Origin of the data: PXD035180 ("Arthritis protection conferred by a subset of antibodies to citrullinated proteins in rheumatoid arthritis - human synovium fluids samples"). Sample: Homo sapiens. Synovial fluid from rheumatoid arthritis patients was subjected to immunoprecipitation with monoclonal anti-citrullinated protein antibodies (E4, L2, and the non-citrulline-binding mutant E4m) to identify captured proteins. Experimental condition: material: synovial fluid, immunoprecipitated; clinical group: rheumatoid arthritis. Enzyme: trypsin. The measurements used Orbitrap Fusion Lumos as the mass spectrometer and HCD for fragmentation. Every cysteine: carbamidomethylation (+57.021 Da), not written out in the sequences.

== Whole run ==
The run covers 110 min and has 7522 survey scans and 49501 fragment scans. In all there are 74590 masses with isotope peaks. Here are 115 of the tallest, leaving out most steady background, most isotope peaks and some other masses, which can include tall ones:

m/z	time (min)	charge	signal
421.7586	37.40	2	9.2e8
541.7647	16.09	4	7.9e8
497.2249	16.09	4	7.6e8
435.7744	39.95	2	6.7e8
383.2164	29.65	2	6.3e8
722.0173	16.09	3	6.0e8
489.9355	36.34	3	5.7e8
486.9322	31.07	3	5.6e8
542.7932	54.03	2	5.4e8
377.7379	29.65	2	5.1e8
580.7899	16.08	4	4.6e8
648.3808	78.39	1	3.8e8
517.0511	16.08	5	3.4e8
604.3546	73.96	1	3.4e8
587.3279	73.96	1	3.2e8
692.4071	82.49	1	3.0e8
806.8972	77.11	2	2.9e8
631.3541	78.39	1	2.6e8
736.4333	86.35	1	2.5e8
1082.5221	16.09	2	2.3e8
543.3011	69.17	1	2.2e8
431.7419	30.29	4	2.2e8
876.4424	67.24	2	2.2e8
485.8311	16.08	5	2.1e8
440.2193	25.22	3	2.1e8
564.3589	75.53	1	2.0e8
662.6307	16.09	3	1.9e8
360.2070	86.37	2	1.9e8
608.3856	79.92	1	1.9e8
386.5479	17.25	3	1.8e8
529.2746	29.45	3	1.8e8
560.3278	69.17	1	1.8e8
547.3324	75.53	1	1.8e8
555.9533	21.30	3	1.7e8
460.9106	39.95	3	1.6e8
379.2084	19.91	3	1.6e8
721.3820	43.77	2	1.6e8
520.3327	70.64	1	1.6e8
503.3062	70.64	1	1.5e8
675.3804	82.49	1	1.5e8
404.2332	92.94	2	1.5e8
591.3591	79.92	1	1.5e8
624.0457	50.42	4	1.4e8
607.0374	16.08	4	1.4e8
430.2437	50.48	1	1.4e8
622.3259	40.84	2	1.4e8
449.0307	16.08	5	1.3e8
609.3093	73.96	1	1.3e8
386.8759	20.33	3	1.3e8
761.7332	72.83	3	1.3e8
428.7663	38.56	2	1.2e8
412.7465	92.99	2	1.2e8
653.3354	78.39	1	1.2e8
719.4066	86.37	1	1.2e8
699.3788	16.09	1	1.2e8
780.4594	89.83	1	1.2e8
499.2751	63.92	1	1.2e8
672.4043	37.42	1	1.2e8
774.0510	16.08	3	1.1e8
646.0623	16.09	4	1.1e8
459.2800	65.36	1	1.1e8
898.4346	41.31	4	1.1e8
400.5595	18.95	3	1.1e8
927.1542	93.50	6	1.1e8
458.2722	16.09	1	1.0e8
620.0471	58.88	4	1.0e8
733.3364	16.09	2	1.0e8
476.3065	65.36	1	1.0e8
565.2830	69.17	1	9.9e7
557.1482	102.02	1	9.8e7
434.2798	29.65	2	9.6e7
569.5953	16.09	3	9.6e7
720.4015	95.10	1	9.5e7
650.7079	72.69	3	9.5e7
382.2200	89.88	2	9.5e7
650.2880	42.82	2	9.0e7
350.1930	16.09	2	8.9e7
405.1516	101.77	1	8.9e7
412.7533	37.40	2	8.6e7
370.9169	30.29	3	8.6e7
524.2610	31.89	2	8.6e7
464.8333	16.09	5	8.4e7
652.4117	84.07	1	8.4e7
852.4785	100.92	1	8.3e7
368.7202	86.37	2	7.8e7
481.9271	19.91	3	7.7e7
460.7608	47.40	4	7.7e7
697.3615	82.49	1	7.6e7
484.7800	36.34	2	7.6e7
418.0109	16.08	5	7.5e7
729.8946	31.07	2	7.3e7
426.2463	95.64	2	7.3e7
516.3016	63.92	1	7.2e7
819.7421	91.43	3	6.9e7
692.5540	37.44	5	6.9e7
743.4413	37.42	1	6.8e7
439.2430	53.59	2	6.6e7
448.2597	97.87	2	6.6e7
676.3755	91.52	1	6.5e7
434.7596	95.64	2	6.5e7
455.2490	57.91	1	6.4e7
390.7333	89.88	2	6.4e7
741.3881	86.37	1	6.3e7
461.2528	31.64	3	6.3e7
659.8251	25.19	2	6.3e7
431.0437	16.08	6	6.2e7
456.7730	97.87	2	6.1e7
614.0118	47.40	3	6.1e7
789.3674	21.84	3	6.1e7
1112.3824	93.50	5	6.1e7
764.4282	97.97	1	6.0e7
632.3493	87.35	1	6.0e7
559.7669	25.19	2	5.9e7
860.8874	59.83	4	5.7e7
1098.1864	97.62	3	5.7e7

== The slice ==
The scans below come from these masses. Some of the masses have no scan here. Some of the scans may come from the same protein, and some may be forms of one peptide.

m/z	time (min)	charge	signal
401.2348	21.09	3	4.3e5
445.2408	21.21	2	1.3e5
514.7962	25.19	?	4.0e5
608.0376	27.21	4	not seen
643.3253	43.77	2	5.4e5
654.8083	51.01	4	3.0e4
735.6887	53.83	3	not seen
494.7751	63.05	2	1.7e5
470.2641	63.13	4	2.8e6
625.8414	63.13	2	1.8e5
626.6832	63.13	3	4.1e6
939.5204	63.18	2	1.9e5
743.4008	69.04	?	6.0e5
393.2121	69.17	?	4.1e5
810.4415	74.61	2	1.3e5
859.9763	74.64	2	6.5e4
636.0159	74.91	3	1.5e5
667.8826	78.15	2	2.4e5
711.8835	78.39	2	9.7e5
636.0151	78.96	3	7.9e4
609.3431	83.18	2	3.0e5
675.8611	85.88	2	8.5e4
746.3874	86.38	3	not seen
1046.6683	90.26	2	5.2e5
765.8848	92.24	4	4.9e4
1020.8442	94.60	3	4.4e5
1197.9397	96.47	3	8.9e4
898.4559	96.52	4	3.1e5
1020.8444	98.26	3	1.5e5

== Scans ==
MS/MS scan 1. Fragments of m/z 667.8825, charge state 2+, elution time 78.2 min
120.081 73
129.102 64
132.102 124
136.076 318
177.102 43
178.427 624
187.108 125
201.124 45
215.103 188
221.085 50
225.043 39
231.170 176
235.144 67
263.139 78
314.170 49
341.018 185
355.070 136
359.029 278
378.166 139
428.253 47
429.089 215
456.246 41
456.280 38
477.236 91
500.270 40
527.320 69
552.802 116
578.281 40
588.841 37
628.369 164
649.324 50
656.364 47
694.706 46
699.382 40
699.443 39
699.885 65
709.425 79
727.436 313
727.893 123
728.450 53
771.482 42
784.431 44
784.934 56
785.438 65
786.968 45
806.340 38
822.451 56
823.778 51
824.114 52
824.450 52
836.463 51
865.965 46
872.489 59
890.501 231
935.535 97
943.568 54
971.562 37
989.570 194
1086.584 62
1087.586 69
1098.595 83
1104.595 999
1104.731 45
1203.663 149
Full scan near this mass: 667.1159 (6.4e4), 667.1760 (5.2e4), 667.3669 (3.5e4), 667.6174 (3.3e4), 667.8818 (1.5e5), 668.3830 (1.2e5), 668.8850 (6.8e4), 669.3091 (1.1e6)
Matched peaks:
- 1104.595: b(10)+
- 136.076: immonium Y
- 727.436: b(7)+
- 890.501: b(8)+
- 989.570: b(9)+
- 215.103: internal-VD
- 231.170: y(2)+
- 628.369: b(6)+
- 1203.663: b(11)+
- 378.166: internal-YVD
- 187.108: internal-VD-CO
- 132.102: y(1)+
- 552.802: b(10)++
- 477.236: internal-VYVD
- 709.425: b(7)-H2O+
- 263.139: internal-VY
- 1087.586: b(10)-H2O+ 13C
- 527.320: b(5)+
- 235.144: internal-VY-CO
- 1086.584: b(10)-H2O+
- 872.489: b(8)-H2O+
- 314.170: internal-VDV
- 428.253: internal-KDLA
- 201.124: internal-TV
- 699.443: a(7)+
- 456.280: b(4)+
- 971.562: b(9)-H2O+
Peptide call: VKDLATVYVDVL
Conf.: almost certain

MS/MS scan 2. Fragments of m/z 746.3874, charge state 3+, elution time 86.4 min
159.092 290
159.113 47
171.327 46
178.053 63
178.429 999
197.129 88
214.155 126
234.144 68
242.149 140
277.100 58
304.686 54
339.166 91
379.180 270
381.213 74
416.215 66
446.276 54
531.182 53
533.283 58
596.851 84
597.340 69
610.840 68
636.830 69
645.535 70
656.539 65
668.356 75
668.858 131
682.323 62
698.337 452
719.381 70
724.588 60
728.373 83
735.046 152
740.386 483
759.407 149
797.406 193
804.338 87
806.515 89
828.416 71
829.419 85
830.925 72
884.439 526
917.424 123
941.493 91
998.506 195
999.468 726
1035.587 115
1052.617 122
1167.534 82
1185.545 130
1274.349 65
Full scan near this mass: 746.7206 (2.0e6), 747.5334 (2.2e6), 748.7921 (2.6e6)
Matched peaks:
- 999.468: y(9)+
- 884.439: y(8)+
- 740.386: precursor-H2O+++
- 698.337: y(6)+
- 159.092: immonium W
- 998.506: y(17)++
- 797.406: y(7)+
- 242.149: b(2)+
- 668.858: b(11)-NH3++
- 1185.545: y(10)+
- 214.155: a(2)+
- 1052.617: b(9)+
- 1035.587: b(9)-NH3+
- 339.166: b(3)-NH3+
- 941.493: y(16)++
- 806.515: b(7)-NH3+
- 1167.534: y(10)-H2O+
- 668.356: b(11)-H2O++
- 381.213: y(3)+
- 234.144: y(2)+
- 610.840: b(10)-H2O++
- 531.182: internal-DNWD
Peptide call: QLNLKLLDNWDSVTS(fo)TFSK
Conf.: about even
Alternatives: QLNLKLLDNWDSVT(fo)STFSK [less likely]; QLNLKLLDNWDSVTST(fo)FSK [less likely]
These differ only in where the modification sits.

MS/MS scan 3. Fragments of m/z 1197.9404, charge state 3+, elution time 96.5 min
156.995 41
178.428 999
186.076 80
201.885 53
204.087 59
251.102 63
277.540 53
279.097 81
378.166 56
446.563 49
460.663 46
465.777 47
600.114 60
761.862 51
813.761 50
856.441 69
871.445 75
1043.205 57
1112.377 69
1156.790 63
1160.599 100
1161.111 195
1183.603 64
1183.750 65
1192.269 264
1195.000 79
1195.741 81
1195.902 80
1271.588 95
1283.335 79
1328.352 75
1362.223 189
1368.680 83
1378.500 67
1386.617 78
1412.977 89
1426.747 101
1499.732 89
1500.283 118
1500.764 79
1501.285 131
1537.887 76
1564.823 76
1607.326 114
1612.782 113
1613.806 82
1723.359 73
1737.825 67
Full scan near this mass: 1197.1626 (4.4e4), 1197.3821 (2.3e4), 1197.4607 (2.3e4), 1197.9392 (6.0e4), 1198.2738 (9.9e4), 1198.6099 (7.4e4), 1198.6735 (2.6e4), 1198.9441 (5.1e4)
Matched peaks:
- 1192.269: precursor-NH3+++
- 1161.111: b(21)++
- 1362.223: y(25)++
- 1500.283: y(27)++
- 1612.782: y(14)+
- 1426.747: y(26)++
- 1160.599: y(20)-H2O++
- 1271.588: y(11)+
- 1368.680: b(24)++
- 279.097: b(2)+
- 1386.617: y(12)+
- 1723.359: b(31)++
- 856.441: y(8)+
- 251.102: a(2)+
- 378.166: b(3)+
Peptide call: DYVSQFEGSALGKQLN(deam)LKLLDNWDSVTSTFSK
Conf.: about even
Alternatives: DYVSQFEGSALGKQLNLKLLDNWDSVTSTFSK via the M+1 peak [less likely]; DYVSQFEGSALGKQ(deam)LNLKLLDNWDSVTSTFSK [less likely]
Deamidation and a 13C precursor both add about 1 Da.

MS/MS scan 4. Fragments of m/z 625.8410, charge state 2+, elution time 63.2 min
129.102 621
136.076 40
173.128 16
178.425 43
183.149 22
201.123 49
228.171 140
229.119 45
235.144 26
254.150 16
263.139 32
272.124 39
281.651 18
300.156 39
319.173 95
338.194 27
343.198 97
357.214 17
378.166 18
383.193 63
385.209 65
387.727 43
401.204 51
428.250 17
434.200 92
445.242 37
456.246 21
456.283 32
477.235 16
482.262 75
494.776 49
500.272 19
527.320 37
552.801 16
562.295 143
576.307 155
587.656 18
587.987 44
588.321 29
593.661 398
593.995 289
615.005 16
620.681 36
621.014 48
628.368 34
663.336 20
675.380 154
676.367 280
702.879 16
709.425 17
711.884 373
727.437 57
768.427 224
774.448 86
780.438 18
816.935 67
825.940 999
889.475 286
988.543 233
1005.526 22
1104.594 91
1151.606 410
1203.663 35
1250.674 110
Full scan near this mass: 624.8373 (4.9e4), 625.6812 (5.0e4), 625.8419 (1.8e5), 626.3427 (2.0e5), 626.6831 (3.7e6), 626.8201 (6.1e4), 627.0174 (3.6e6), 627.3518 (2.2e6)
Matched peaks:
- 1151.606: y(10)+
- 889.475: y(8)+
- 988.543: y(9)+
- 576.307: b(5)+
- 675.380: y(6)+
- 562.295: y(5)+
- 1250.674: precursor+
- 319.173: y(3)+
- 434.200: y(4)+
- 774.448: y(7)+
- 494.776: y(9)++
- 387.727: y(7)++
- 136.076: immonium Y
- 445.242: y(8)++
- 263.139: b(2)+
- 456.283: internal-DVLK
- 338.194: y(6)++
- 235.144: a(2)+
- 378.166: internal-YVD
- 281.651: y(5)++
- 357.214: internal-LKD
- 477.235: b(4)+
Peptide call: VYVDVLKDSGR
Conf.: almost certain

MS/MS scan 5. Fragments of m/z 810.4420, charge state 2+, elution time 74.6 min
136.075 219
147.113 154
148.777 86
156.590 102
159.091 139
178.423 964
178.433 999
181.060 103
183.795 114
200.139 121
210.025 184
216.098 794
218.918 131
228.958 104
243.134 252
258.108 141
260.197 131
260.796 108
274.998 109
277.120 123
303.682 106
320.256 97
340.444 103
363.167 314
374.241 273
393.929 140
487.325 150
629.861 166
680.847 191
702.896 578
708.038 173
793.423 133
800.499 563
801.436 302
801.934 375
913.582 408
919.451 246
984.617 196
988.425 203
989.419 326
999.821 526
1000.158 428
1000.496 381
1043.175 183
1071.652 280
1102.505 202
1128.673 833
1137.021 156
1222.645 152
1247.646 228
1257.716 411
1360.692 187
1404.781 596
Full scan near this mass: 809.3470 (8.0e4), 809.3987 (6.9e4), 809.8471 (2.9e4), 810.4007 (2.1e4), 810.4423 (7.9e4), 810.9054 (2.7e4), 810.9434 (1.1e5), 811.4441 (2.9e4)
Matched peaks:
- 1128.673: y(11)+
- 216.098: b(2)+
- 1404.781: y(13)+
- 702.896: y(13)++
- 800.499: y(7)+
- 1257.716: y(12)+
- 913.582: y(8)+
- 801.934: precursor-NH3++
- 363.167: b(3)+
- 801.436: precursor-H2O++
- 1071.652: y(10)+
- 374.241: y(3)+
- 984.617: y(9)+
- 680.847: b(13)++
- 1360.692: b(13)+
- 147.113: y(1)+
- 487.325: y(4)+
- 260.197: y(2)+
- 277.120: internal-FE
Peptide call: SQFEGSALGKQLNLK
Conf.: almost certain

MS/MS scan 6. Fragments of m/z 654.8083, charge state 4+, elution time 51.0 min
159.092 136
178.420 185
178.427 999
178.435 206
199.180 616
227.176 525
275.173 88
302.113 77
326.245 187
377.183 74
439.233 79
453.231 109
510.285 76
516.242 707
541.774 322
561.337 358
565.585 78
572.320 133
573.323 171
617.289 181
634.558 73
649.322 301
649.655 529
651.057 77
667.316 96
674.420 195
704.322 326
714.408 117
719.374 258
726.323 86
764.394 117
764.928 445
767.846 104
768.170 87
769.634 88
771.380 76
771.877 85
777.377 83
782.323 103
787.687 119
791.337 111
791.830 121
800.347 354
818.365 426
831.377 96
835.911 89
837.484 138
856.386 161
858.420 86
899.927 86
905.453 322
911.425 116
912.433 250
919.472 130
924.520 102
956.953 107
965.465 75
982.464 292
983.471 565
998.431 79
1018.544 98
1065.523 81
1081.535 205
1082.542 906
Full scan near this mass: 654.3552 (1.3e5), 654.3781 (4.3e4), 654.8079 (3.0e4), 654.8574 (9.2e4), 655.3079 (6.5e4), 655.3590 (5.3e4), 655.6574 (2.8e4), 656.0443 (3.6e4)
Matched peaks: no assignments
Peptide call: unidentified

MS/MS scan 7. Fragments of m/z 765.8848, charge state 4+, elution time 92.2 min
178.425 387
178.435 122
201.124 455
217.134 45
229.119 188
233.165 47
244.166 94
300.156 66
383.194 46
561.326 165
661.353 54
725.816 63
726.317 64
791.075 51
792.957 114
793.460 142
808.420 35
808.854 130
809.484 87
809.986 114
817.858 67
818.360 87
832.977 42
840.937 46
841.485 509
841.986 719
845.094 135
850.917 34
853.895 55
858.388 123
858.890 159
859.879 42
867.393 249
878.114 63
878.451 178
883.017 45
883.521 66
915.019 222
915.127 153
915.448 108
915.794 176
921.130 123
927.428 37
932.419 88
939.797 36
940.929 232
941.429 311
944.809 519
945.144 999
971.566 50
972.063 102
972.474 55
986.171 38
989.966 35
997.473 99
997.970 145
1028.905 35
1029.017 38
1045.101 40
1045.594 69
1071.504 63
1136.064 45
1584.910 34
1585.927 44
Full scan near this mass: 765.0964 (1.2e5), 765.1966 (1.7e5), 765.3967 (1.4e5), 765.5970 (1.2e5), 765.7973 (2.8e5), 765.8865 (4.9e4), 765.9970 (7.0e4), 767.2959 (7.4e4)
Matched peaks: no assignments
Peptide call: unidentified

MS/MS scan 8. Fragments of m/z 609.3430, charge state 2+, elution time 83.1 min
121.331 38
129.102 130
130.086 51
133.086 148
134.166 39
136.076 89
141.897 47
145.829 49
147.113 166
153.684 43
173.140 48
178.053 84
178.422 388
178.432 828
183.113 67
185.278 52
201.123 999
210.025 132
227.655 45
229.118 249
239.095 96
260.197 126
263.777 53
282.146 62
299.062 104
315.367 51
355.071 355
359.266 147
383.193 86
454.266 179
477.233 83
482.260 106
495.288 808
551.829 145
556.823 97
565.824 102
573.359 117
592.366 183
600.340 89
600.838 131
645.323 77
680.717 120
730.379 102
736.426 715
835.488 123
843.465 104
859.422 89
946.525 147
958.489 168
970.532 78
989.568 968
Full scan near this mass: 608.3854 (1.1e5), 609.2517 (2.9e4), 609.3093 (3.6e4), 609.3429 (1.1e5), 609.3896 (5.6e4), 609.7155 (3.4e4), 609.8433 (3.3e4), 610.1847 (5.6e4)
Matched peaks:
- 201.123: a(2)+
- 989.568: y(9)+
- 495.288: y(9)++
- 736.426: y(6)+
- 229.118: b(2)+
- 454.266: a(5)+
- 958.489: b(9)+
- 147.113: y(1)+
- 359.266: y(3)+
- 551.829: y(10)++
- 600.838: precursor-H2O++ 13C
- 129.102: y(1)-H2O+
- 260.197: y(2)+
- 835.488: y(7)+
- 573.359: y(5)+
- 482.260: b(5)+
- 136.076: immonium Y
- 859.422: b(8)+
- 600.340: precursor-H2O++
- 383.193: b(4)+
- 477.233: internal-VYVD
- 645.323: b(6)+
- 183.113: internal-T(-h2o)V
- 282.146: b(3)-H2O+
- 130.086: y(1)-NH3+
Peptide call: DLAT(-h2o)VYVDVLK
Conf.: more likely than not

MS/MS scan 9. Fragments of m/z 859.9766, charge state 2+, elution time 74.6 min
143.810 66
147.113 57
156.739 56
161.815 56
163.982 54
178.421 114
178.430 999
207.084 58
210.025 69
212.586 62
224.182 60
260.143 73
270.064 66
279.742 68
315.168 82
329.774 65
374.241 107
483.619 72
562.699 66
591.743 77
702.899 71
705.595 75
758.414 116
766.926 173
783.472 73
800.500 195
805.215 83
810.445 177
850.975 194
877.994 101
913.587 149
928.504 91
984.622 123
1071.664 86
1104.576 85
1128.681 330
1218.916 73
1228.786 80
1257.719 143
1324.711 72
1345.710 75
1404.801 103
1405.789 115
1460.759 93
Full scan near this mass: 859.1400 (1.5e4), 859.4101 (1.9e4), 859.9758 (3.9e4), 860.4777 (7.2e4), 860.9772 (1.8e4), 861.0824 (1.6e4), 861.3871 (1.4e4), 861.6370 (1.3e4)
Against scan 5, this peptide measures about 99.07 Da heavier. The two peak together, so the shorter may have broken off the longer in the ion source. Recurring here: scan 5's y(7)+, y(8)+, y(9)+, y(10)+, y(11)+, y(12)+, y(13)+ and y(13)++. Shifted by that mass: that scan's b(2)+ to 315.168 (b(3)+ here).
Matched peaks:
- 1128.681: y(11)+
- 800.500: y(7)+
- 850.975: precursor-H2O++
- 810.445: y(15)++
- 766.926: y(14)++
- 913.587: y(8)+
- 1257.719: y(12)+
- 984.622: y(9)+
- 758.414: y(14)-NH3++
- 374.241: y(3)+
- 1404.801: y(13)+
- 1071.664: y(10)+
- 1104.576: b(11)+
- 315.168: b(3)+
- 1345.710: b(13)+
- 783.472: y(7)-NH3+
- 702.899: y(13)++
- 147.113: y(1)+
Peptide call: VSQFEGSALGKQLNLK
Conf.: almost certain

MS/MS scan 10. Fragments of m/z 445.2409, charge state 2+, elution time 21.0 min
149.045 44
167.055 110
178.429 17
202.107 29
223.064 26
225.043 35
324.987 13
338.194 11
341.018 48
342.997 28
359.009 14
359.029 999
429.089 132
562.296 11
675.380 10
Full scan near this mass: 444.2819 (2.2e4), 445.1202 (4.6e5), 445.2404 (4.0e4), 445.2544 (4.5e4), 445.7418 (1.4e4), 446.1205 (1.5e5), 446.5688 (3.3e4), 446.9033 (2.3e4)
Relative to scan 4, this peptide measures about 361.20 Da lighter. Shared peaks include scan 4's y(5)+, y(6)+ and y(6)++.
Matched peaks:
- 338.194: y(6)++
- 562.296: y(5)+
- 675.380: y(6)+
Peptide call: DVLKDSGR
Conf.: more likely than not

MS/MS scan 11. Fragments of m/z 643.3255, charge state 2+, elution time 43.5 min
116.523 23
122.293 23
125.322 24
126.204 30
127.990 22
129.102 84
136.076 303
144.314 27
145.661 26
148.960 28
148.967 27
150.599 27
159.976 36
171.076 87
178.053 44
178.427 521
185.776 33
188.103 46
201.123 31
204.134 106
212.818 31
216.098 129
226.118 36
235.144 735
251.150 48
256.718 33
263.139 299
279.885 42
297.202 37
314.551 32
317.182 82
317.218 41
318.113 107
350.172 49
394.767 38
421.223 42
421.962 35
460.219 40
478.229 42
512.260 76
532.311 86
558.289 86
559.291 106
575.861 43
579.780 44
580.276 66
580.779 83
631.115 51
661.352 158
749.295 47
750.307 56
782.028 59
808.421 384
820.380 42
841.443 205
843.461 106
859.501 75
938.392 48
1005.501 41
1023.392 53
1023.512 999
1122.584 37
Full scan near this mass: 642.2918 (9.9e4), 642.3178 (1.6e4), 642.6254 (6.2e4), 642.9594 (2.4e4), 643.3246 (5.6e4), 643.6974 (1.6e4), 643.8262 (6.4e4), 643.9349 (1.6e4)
Matched peaks:
- 1023.512: y(10)+
- 235.144: a(2)+
- 808.421: y(8)+
- 136.076: immonium Y
- 263.139: b(2)+
- 661.352: y(7)+
- 216.098: internal-SQ
- 204.134: y(2)+
- 532.311: y(6)+
- 129.102: y(1)-H2O+
- 512.260: y(10)++
- 350.172: b(3)+
- 188.103: internal-SQ-CO
- 478.229: b(4)+
- 317.218: y(3)+
- 1005.501: y(10)-H2O+
- 460.219: b(4)-H2O+
- 1122.584: y(11)+
Peptide call: YVSQFEGSALGK
Conf.: almost certain

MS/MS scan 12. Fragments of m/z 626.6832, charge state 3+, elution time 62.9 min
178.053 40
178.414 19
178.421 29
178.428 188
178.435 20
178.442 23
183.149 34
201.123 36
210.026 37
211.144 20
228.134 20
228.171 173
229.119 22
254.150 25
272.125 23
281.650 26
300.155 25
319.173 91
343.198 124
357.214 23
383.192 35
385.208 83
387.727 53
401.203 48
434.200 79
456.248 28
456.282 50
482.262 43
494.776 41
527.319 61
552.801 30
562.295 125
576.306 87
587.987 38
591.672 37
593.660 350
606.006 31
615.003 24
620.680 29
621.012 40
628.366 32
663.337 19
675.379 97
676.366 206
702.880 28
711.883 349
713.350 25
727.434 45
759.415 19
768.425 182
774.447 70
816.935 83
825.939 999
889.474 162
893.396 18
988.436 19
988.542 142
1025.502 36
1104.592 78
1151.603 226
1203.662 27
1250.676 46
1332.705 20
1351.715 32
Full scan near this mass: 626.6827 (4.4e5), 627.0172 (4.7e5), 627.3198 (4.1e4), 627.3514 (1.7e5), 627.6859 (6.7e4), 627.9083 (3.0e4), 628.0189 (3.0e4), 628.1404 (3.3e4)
Compared with scan 1, the neutral mass is about 543.28 Da heavier. The peaks in common include that scan's b(4)+, b(5)+, b(6)+, b(7)+, b(10)+, b(10)++ and b(11)+. Moved by the same mass: scan 1's y(1)+ to 675.379 (y(6)+ here), y(2)+ to 774.447 (y(7)+ here).
Matched peaks:
- 825.939: y(15)++
- 593.660: y(16)+++
- 711.883: y(13)++
- 1151.603: y(10)+
- 676.366: y(12)++
- 768.425: y(14)++
- 228.171: b(2)+
- 889.474: y(8)+
- 988.542: y(9)+
- 562.295: y(5)+
- 343.198: b(3)+
- 675.379: y(6)+
- 319.173: y(3)+
- 576.306: y(10)++
- 816.935: y(15)-H2O++
- 434.200: y(4)+
- 1104.592: b(10)+
- 774.447: y(7)+
- 527.319: b(5)+
- 387.727: y(7)++
- 456.282: b(4)+
- 401.203: internal-DLAT
- 1250.676: y(11)+
- 727.434: b(7)+
- 494.776: y(9)++
- 621.012: precursor-NH3+++
- 201.123: internal-TV
- 628.366: b(6)+
- 1351.715: y(12)+
- 552.801: b(10)++
- 620.680: precursor-H2O+++
- 702.880: y(13)-H2O++
- 1203.662: b(11)+
- 281.650: y(5)++
- 300.155: internal-DLA
- 357.214: internal-KDL
- 229.119: internal-DL
- 211.144: b(2)-NH3+
- 759.415: y(14)-H2O++
Peptide call: VKDLATVYVDVLKDSGR
Conf.: almost certain

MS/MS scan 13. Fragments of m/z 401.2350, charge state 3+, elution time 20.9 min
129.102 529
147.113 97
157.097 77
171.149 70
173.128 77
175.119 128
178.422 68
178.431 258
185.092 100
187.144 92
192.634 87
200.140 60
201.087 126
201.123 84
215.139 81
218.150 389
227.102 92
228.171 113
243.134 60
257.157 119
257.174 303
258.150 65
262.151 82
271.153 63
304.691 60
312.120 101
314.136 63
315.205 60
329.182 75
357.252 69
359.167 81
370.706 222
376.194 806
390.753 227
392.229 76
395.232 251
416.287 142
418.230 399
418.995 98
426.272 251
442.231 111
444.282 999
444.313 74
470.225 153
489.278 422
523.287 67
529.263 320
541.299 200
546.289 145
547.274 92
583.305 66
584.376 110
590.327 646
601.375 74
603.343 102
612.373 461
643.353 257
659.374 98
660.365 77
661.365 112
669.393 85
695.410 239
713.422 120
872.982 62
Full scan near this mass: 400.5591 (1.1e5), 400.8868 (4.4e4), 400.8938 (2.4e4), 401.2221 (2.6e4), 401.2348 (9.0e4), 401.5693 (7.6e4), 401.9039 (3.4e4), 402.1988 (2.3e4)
Matched peaks:
- 376.194: y(3)+
- 590.327: y(5)+
- 612.373: b(5)+
- 489.278: y(4)+
- 395.232: precursor-H2O+++
- 695.410: b(6)-H2O+
- 175.119: y(1)+
- 713.422: b(6)+
- 257.157: b(4)++
- 228.171: b(2)+
- 584.376: a(5)+
- 359.167: y(3)-NH3+
- 271.153: y(2)-H2O+
Peptide call: KVEK(fo)VTISNR
Conf.: highly likely

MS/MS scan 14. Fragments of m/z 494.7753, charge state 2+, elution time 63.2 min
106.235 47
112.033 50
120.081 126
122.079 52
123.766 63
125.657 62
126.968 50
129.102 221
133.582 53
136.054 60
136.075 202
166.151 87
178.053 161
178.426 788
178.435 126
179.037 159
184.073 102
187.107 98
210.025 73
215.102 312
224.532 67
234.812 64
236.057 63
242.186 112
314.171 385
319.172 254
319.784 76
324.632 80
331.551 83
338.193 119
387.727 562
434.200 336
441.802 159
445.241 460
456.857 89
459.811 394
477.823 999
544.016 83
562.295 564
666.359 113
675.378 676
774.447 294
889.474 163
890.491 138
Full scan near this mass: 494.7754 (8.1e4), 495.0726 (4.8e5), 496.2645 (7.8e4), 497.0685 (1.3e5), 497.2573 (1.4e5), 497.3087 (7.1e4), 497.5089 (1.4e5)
Relative to scan 4, this peptide measures about 262.13 Da lighter. Recurring here: scan 4's y(4)+, y(5)+, y(6)+, y(6)++, y(7)+, y(7)++, y(8)+ and y(8)++. Shifted by that mass: scan 4's b(4)+ to 215.102 (b(2)+ here), b(5)+ to 314.171 (b(3)+ here).
Matched peaks:
- 675.378: y(6)+
- 562.295: y(5)+
- 387.727: y(7)++
- 445.241: y(8)++
- 314.171: b(3)+
- 434.200: y(4)+
- 215.102: b(2)+
- 774.447: y(7)+
- 319.172: y(3)+
- 889.474: y(8)+
- 338.193: y(6)++
- 242.186: internal-LK
- 187.107: a(2)+
Peptide call: VDVLKDSGR
Conf.: almost certain

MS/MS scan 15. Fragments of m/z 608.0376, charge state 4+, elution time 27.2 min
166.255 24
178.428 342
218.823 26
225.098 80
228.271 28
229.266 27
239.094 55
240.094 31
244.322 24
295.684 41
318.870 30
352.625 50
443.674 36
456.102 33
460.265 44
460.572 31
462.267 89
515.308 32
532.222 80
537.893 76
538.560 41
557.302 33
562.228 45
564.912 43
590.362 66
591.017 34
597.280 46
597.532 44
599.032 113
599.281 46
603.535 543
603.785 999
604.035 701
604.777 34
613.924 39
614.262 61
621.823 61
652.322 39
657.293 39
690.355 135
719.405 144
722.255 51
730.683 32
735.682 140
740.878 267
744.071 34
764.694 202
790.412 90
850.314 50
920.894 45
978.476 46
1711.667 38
Matched peaks:
- 603.785: precursor-NH3++++
- 604.035: precursor-NH3++++ 13C
- 603.535: precursor-H2O++++
- 740.878: y(13)++
- 764.694: y(20)+++
- 719.405: y(6)+
- 735.682: y(19)+++
- 690.355: y(12)++
- 790.412: y(14)++
- 462.267: y(4)+
- 225.098: b(2)+
- 537.893: b(14)+++
- 590.362: y(5)+
- 614.262: b(16)+++ 13C
- 621.823: y(11)++
- 722.255: b(6)+
- 850.314: b(7)+
- 352.625: b(6)-H2O++
- 562.228: b(5)+
- 460.265: y(8)++
- 295.684: y(5)++
- 652.322: y(17)+++
- 613.924: b(16)+++
- 557.302: y(10)++
- 460.572: y(12)+++
Peptide call: HSSYSCQVTHEGHTVEKSLSR
Conf.: almost certain

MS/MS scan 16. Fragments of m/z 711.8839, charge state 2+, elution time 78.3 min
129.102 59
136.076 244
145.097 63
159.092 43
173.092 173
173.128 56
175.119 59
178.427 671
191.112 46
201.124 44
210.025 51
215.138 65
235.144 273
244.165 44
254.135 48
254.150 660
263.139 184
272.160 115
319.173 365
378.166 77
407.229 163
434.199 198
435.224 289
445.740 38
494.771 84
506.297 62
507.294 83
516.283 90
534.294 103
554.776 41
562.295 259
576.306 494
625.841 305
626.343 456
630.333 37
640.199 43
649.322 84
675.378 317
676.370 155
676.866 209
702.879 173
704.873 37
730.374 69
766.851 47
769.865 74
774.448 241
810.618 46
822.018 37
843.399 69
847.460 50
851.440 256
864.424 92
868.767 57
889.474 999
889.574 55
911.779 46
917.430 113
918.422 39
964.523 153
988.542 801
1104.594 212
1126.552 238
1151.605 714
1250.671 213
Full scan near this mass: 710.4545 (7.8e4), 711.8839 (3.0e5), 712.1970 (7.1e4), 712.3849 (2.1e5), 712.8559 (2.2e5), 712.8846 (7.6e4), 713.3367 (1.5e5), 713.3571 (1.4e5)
Against scan 4, the neutral mass is about 172.09 Da heavier. Recurring here: that scan's y(4)+, y(5)+, y(6)+, y(7)+, y(8)+, y(9)+, y(9)++ and y(10)+. Moved by the same mass: that scan's b(2)+ to 435.224 (b(4)+ here), b(4)+ to 649.322 (b(6)+ here).
Matched peaks:
- 889.474: y(8)+
- 988.542: y(9)+
- 1151.605: y(10)+
- 254.150: b(3)-H2O+
- 576.306: y(10)++
- 626.343: y(11)++ 13C
- 319.173: y(3)+
- 675.378: y(6)+
- 625.841: y(11)++
- 435.224: b(4)+
- 235.144: internal-VY-CO
- 562.295: y(5)+
- 136.076: immonium Y
- 774.448: y(7)+
- 1250.671: y(11)+
- 1104.594: b(10)+
- 676.866: y(12)++ 13C
- 434.199: y(4)+
- 263.139: internal-VY
- 173.092: b(2)+
- 702.879: precursor-H2O++
- 407.229: a(4)+
- 676.370: y(12)++
- 272.160: b(3)+
- 534.294: b(5)+
- 516.283: b(5)-H2O+
- 649.322: b(6)+
- 494.771: y(9)++
- 378.166: internal-YVD
- 730.374: b(7)-H2O+
- 145.097: a(2)+
- 506.297: a(5)+
- 175.119: y(1)+
- 173.128: internal-TV-CO
- 244.165: a(3)+
- 201.124: internal-TV
Peptide call: ATVYVDVLKDSGR
Conf.: almost certain

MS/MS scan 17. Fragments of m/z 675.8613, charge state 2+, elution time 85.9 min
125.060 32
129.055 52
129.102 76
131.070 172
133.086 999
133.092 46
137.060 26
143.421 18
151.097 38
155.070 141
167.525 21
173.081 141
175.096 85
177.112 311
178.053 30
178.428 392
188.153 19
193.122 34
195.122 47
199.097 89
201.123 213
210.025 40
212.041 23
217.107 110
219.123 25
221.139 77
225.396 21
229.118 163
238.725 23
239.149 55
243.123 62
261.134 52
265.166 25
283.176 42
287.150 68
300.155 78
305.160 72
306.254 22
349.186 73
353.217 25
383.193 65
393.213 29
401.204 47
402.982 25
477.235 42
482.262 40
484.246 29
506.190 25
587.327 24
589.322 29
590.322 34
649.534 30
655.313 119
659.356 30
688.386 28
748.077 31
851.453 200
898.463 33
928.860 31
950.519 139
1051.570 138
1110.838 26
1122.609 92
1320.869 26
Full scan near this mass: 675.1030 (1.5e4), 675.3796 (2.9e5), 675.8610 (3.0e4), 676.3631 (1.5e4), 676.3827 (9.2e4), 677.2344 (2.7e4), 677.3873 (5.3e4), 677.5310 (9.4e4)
Matched peaks:
- 201.123: a(2)+
- 851.453: y(7)+
- 229.118: b(2)+
- 950.519: y(8)+
- 1051.570: y(9)+
- 1122.609: y(10)+
- 300.155: b(3)+
- 383.193: b(4)-H2O+
- 401.204: b(4)+
- 477.235: internal-VYVD
- 482.262: b(5)-H2O+
- 589.322: y(5)+
- 688.386: y(6)+
Peptide call: DLATVYVDVLKD
Conf.: almost certain

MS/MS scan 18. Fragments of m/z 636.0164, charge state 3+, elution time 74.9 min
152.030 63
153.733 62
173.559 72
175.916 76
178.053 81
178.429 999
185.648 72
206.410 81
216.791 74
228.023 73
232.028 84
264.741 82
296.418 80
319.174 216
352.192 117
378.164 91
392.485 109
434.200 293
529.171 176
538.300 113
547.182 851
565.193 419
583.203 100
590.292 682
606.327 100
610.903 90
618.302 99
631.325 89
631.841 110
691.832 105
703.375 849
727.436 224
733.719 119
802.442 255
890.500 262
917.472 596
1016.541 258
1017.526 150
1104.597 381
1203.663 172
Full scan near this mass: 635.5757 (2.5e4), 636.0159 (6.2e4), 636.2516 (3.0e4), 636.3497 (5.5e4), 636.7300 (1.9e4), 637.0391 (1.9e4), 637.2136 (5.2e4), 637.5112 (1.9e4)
Compared with scan 12, this peptide measures about 28.00 Da heavier. The peaks in common include scan 12's b(7)+, b(10)+, b(11)+, y(3)+ and y(4)+. Moved by the same mass: that scan's y(5)+ to 590.292, y(6)+ to 703.375, y(7)+ to 802.442, y(8)+ to 917.472, y(9)+ to 1016.541.
Matched peaks:
- 703.375: y(6)+
- 590.292: y(5)+
- 917.472: y(8)+
- 1104.597: b(10)+
- 434.200: y(4)+
- 890.500: b(8)+
- 1016.541: y(9)+
- 802.442: y(7)+
- 727.436: b(7)+
- 319.174: y(3)+
- 1203.663: b(11)+
- 352.192: y(6)++
- 378.164: internal-YVD
- 631.325: y(11)-NH3++
Peptide call: VKDLATVYVDVLK(fo)DSGR
Conf.: highly likely

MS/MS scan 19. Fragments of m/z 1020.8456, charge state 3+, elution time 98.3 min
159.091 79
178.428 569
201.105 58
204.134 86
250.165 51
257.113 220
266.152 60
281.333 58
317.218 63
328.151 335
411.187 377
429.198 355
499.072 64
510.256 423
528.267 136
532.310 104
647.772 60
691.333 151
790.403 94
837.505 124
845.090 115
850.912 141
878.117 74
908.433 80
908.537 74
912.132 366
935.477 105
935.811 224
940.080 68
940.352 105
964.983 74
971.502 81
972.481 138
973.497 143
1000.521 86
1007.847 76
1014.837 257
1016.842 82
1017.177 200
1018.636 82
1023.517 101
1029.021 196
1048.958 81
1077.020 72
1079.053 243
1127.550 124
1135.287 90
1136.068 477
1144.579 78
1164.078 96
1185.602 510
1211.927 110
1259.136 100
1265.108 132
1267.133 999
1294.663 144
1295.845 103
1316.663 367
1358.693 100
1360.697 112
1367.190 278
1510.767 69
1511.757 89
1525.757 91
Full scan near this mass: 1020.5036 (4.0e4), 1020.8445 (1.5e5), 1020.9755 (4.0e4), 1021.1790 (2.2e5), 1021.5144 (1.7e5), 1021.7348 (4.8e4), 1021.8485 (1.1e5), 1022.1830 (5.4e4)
Against scan 11, this peptide measures about 1774.88 Da heavier. Shared peaks include scan 11's y(2)+, y(3)+, y(6)+ and y(10)+.
Matched peaks:
- 1267.133: y(23)++
- 1185.602: y(22)++
- 1136.068: y(21)++
- 510.256: b(5)-H2O+
- 411.187: b(4)-H2O+
- 1316.663: y(24)++
- 429.198: b(4)+
- 328.151: b(3)+
- 1367.190: y(25)++
- 1014.837: precursor-H2O+++
- 935.811: y(26)+++ 13C
- 257.113: b(2)+
- 1029.021: y(19)++
- 691.333: b(6)+
- 850.912: y(16)++
- 972.481: y(18)++
- 528.267: b(5)+
- 1265.108: b(22)++
- 1127.550: y(21)-NH3++
- 1360.697: b(12)+
- 935.477: y(26)+++
- 532.310: y(6)+
- 1023.517: y(10)+
- 790.403: b(7)+
- 204.134: y(2)+
- 908.433: y(17)++
- 317.218: y(3)+
Peptide call: (fo)-DLATVYVDVLKDSGRDYVSQFEGSALGK
Conf.: highly likely

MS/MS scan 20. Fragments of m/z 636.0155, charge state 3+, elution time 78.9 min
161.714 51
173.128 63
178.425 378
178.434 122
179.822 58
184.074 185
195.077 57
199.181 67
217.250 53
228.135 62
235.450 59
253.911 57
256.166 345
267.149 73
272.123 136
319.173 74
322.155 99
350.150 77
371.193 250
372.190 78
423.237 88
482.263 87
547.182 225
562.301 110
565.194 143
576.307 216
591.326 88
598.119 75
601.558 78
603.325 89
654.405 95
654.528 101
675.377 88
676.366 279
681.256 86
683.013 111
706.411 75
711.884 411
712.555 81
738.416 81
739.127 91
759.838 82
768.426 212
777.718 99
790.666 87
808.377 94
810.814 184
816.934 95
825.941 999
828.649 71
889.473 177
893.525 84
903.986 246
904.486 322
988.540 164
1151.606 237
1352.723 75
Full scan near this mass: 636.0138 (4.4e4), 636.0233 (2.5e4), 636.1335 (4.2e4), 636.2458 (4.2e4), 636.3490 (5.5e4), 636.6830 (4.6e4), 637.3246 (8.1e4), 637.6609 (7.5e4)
Against scan 12, this peptide measures about 28.00 Da heavier. Shared peaks include that scan's y(8)+, y(9)+, y(10)+, y(10)++, y(12)++, y(13)++, y(14)++ and y(15)++. Shifted by that mass: scan 12's b(2)+ to 256.166, b(3)+ to 371.193.
Matched peaks:
- 825.941: y(15)++
- 711.884: y(13)++
- 256.166: b(2)+
- 904.486: y(16)++ 13C
- 676.366: y(12)++
- 371.193: b(3)+
- 903.986: y(16)++
- 1151.606: y(10)+
- 576.307: y(10)++
- 768.426: y(14)++
- 889.473: y(8)+
- 988.540: y(9)+
- 272.123: internal-K(fo)D
- 562.301: y(5)+
- 816.934: y(15)-H2O++
- 675.377: y(6)+
- 319.173: y(3)+
Peptide call: VK(fo)DLATVYVDVLKDSGR
Conf.: highly likely

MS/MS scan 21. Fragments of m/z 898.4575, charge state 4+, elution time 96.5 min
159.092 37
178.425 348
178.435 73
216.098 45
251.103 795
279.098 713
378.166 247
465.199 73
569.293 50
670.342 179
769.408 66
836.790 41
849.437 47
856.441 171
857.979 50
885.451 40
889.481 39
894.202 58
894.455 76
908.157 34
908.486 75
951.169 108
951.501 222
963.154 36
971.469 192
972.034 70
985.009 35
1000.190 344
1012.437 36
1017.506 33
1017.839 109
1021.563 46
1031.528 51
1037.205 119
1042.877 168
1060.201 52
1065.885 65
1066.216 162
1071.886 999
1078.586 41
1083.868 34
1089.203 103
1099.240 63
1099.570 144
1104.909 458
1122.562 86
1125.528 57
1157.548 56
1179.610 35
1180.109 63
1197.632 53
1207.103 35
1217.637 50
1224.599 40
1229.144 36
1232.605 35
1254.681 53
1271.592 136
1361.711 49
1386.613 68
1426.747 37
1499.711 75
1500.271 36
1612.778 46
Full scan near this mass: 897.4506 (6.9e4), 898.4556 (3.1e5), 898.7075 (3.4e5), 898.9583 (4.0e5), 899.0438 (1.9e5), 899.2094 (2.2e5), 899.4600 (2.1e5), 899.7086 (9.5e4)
Matched peaks:
- 1071.886: y(29)+++
- 251.103: a(2)+
- 279.098: b(2)+
- 1104.909: y(30)+++
- 1000.190: y(27)+++
- 378.166: b(3)+
- 951.501: y(26)+++ 13C
- 971.469: y(9)+
- 670.342: y(6)+
- 856.441: y(8)+
- 1042.877: y(28)+++
- 1271.592: y(11)+
- 951.169: y(26)+++
- 894.455: precursor-NH3++++ 13C
- 908.486: y(25)+++ 13C
- 1499.711: y(13)+
- 465.199: b(4)+
- 1386.613: y(12)+
- 769.408: y(7)+
- 894.202: precursor-NH3++++
- 1157.548: y(10)+
- 1197.632: y(21)++
- 569.293: y(5)+
- 1217.637: b(22)++
- 1612.778: y(14)+
- 216.098: internal-SQ
- 159.092: immonium W
- 908.157: y(25)+++
Peptide call: DYVSQFEGSALGKQLNLKLLDNWDSVTSTFSK
Conf.: almost certain

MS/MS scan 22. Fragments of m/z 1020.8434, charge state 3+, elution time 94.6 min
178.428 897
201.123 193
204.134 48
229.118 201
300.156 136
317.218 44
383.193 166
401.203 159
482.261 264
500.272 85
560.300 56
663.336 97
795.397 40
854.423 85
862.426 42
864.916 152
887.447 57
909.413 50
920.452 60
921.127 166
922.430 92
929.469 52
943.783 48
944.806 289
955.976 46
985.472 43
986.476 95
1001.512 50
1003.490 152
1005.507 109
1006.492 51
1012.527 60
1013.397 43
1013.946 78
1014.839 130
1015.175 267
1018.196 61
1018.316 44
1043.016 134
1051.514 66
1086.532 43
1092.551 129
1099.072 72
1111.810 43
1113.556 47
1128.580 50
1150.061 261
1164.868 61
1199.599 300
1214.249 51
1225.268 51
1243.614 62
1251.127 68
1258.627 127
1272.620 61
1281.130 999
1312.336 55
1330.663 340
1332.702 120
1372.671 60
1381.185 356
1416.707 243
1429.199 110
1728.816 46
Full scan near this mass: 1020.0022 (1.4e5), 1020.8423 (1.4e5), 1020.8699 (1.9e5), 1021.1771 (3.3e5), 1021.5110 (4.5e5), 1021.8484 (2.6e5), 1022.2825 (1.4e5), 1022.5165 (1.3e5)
Against scan 17, the neutral mass is about 1709.80 Da heavier. The peaks in common include scan 17's b(2)+, b(3)+ and b(4)+.
Matched peaks:
- 1281.130: y(23)++
- 1381.185: y(25)++
- 1330.663: y(24)++
- 1199.599: y(22)++
- 944.806: y(26)+++
- 1015.175: precursor-NH3+++
- 482.261: b(5)-H2O+
- 1150.061: y(21)++
- 1416.707: y(26)++
- 229.118: b(2)+
- 201.123: a(2)+
- 921.127: y(25)+++
- 383.193: b(4)-H2O+
- 401.203: b(4)+
- 864.916: y(16)++
- 300.156: b(3)+
- 1043.016: y(19)++
- 1014.839: precursor-H2O+++
- 1092.551: y(20)++
- 1332.702: b(12)+
- 1429.199: b(26)++
- 1005.507: b(18)++
- 663.336: b(6)+
- 986.476: y(18)++
- 922.430: y(17)++
- 500.272: b(5)+
- 1251.127: b(22)++
- 1051.514: y(10)+
- 1272.620: y(23)-NH3++
- 1372.671: b(25)++
- 560.300: y(6)+
- 204.134: y(2)+
- 1728.816: y(16)+
- 955.976: b(17)++
- 317.218: y(3)+
Peptide call: DLATVYVDVLKDSGRDYVSQFEGS(fo)ALGK
Conf.: more likely than not

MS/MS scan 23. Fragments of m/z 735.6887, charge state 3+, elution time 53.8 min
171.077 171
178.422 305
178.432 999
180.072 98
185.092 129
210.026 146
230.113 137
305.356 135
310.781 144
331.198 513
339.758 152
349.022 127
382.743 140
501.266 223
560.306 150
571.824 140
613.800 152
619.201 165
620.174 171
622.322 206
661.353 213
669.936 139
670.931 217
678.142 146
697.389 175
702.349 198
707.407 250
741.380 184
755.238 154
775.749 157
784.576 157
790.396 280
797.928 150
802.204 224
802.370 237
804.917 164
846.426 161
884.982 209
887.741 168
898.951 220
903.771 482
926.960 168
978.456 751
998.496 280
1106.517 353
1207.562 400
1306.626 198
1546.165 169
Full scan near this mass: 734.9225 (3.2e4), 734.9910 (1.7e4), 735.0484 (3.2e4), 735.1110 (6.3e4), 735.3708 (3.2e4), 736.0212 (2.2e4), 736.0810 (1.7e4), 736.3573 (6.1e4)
Matched peaks:
- 978.456: y(9)+
- 331.198: y(3)+
- 1207.562: y(11)+
- 1106.517: y(10)+
- 790.396: y(7)+
- 998.496: b(9)+
- 802.370: b(7)+
- 661.353: y(6)+
- 1306.626: y(12)+
- 702.349: y(13)++
- 560.306: y(5)+
Peptide call: DWKVDGTPVTQGMETTQPSK
Conf.: highly likely

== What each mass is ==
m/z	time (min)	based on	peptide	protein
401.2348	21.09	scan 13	KVEK(fo)VTISNR	HSP90AB1 (or a close relative)
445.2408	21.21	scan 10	DVLKDSGR (uncertain)	APOA1, if the peptide is right
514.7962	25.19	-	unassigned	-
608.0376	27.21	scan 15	HSSYSCQVTHEGHTVEKSLSR	-
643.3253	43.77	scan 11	YVSQFEGSALGK	APOA1
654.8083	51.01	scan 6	unassigned	-
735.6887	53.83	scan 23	DWKVDGTPVTQGMETTQPSK	-
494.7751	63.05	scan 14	VDVLKDSGR	APOA1
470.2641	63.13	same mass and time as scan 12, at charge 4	VKDLATVYVDVLKDSGR	APOA1
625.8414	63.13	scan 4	VYVDVLKDSGR	APOA1
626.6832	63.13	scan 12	VKDLATVYVDVLKDSGR	APOA1
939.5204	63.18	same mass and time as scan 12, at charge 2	VKDLATVYVDVLKDSGR	APOA1
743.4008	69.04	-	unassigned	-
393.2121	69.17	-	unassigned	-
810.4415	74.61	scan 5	SQFEGSALGKQLNLK	APOA1
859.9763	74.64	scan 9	VSQFEGSALGKQLNLK	APOA1
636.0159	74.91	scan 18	VKDLATVYVDVLK(fo)DSGR	APOA1
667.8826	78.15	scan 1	VKDLATVYVDVL	APOA1
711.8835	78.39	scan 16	ATVYVDVLKDSGR	APOA1
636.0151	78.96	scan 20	VK(fo)DLATVYVDVLKDSGR	APOA1
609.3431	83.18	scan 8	DLAT(-h2o)VYVDVLK (uncertain)	APOA1, if the peptide is right
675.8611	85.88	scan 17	DLATVYVDVLKD	APOA1
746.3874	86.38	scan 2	QLNLKLLDNWDSVTS(fo)TFSK (site uncertain)	APOA1
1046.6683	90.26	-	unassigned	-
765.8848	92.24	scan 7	unassigned	-
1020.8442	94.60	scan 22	DLATVYVDVLKDSGRDYVSQFEGS(fo)ALGK (uncertain)	APOA1, if the peptide is right
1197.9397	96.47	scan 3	DYVSQFEGSALGKQLN(deam)LKLLDNWDSVTSTFSK (uncertain)	APOA1
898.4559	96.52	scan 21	DYVSQFEGSALGKQLNLKLLDNWDSVTSTFSK	APOA1
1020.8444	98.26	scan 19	(fo)-DLATVYVDVLKDSGRDYVSQFEGSALGK	APOA1

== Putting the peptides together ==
- Scans 1, 2, 3, 4, 5, 9, 11, 12, 14, 16, 17, 18, 19, 20 and 21: 12 peptides of Apolipoprotein A-I (APOA1, P02647). These scans cover residues 35-83 of its 267 residues. Scans 8, 10 and 22 may belong here too.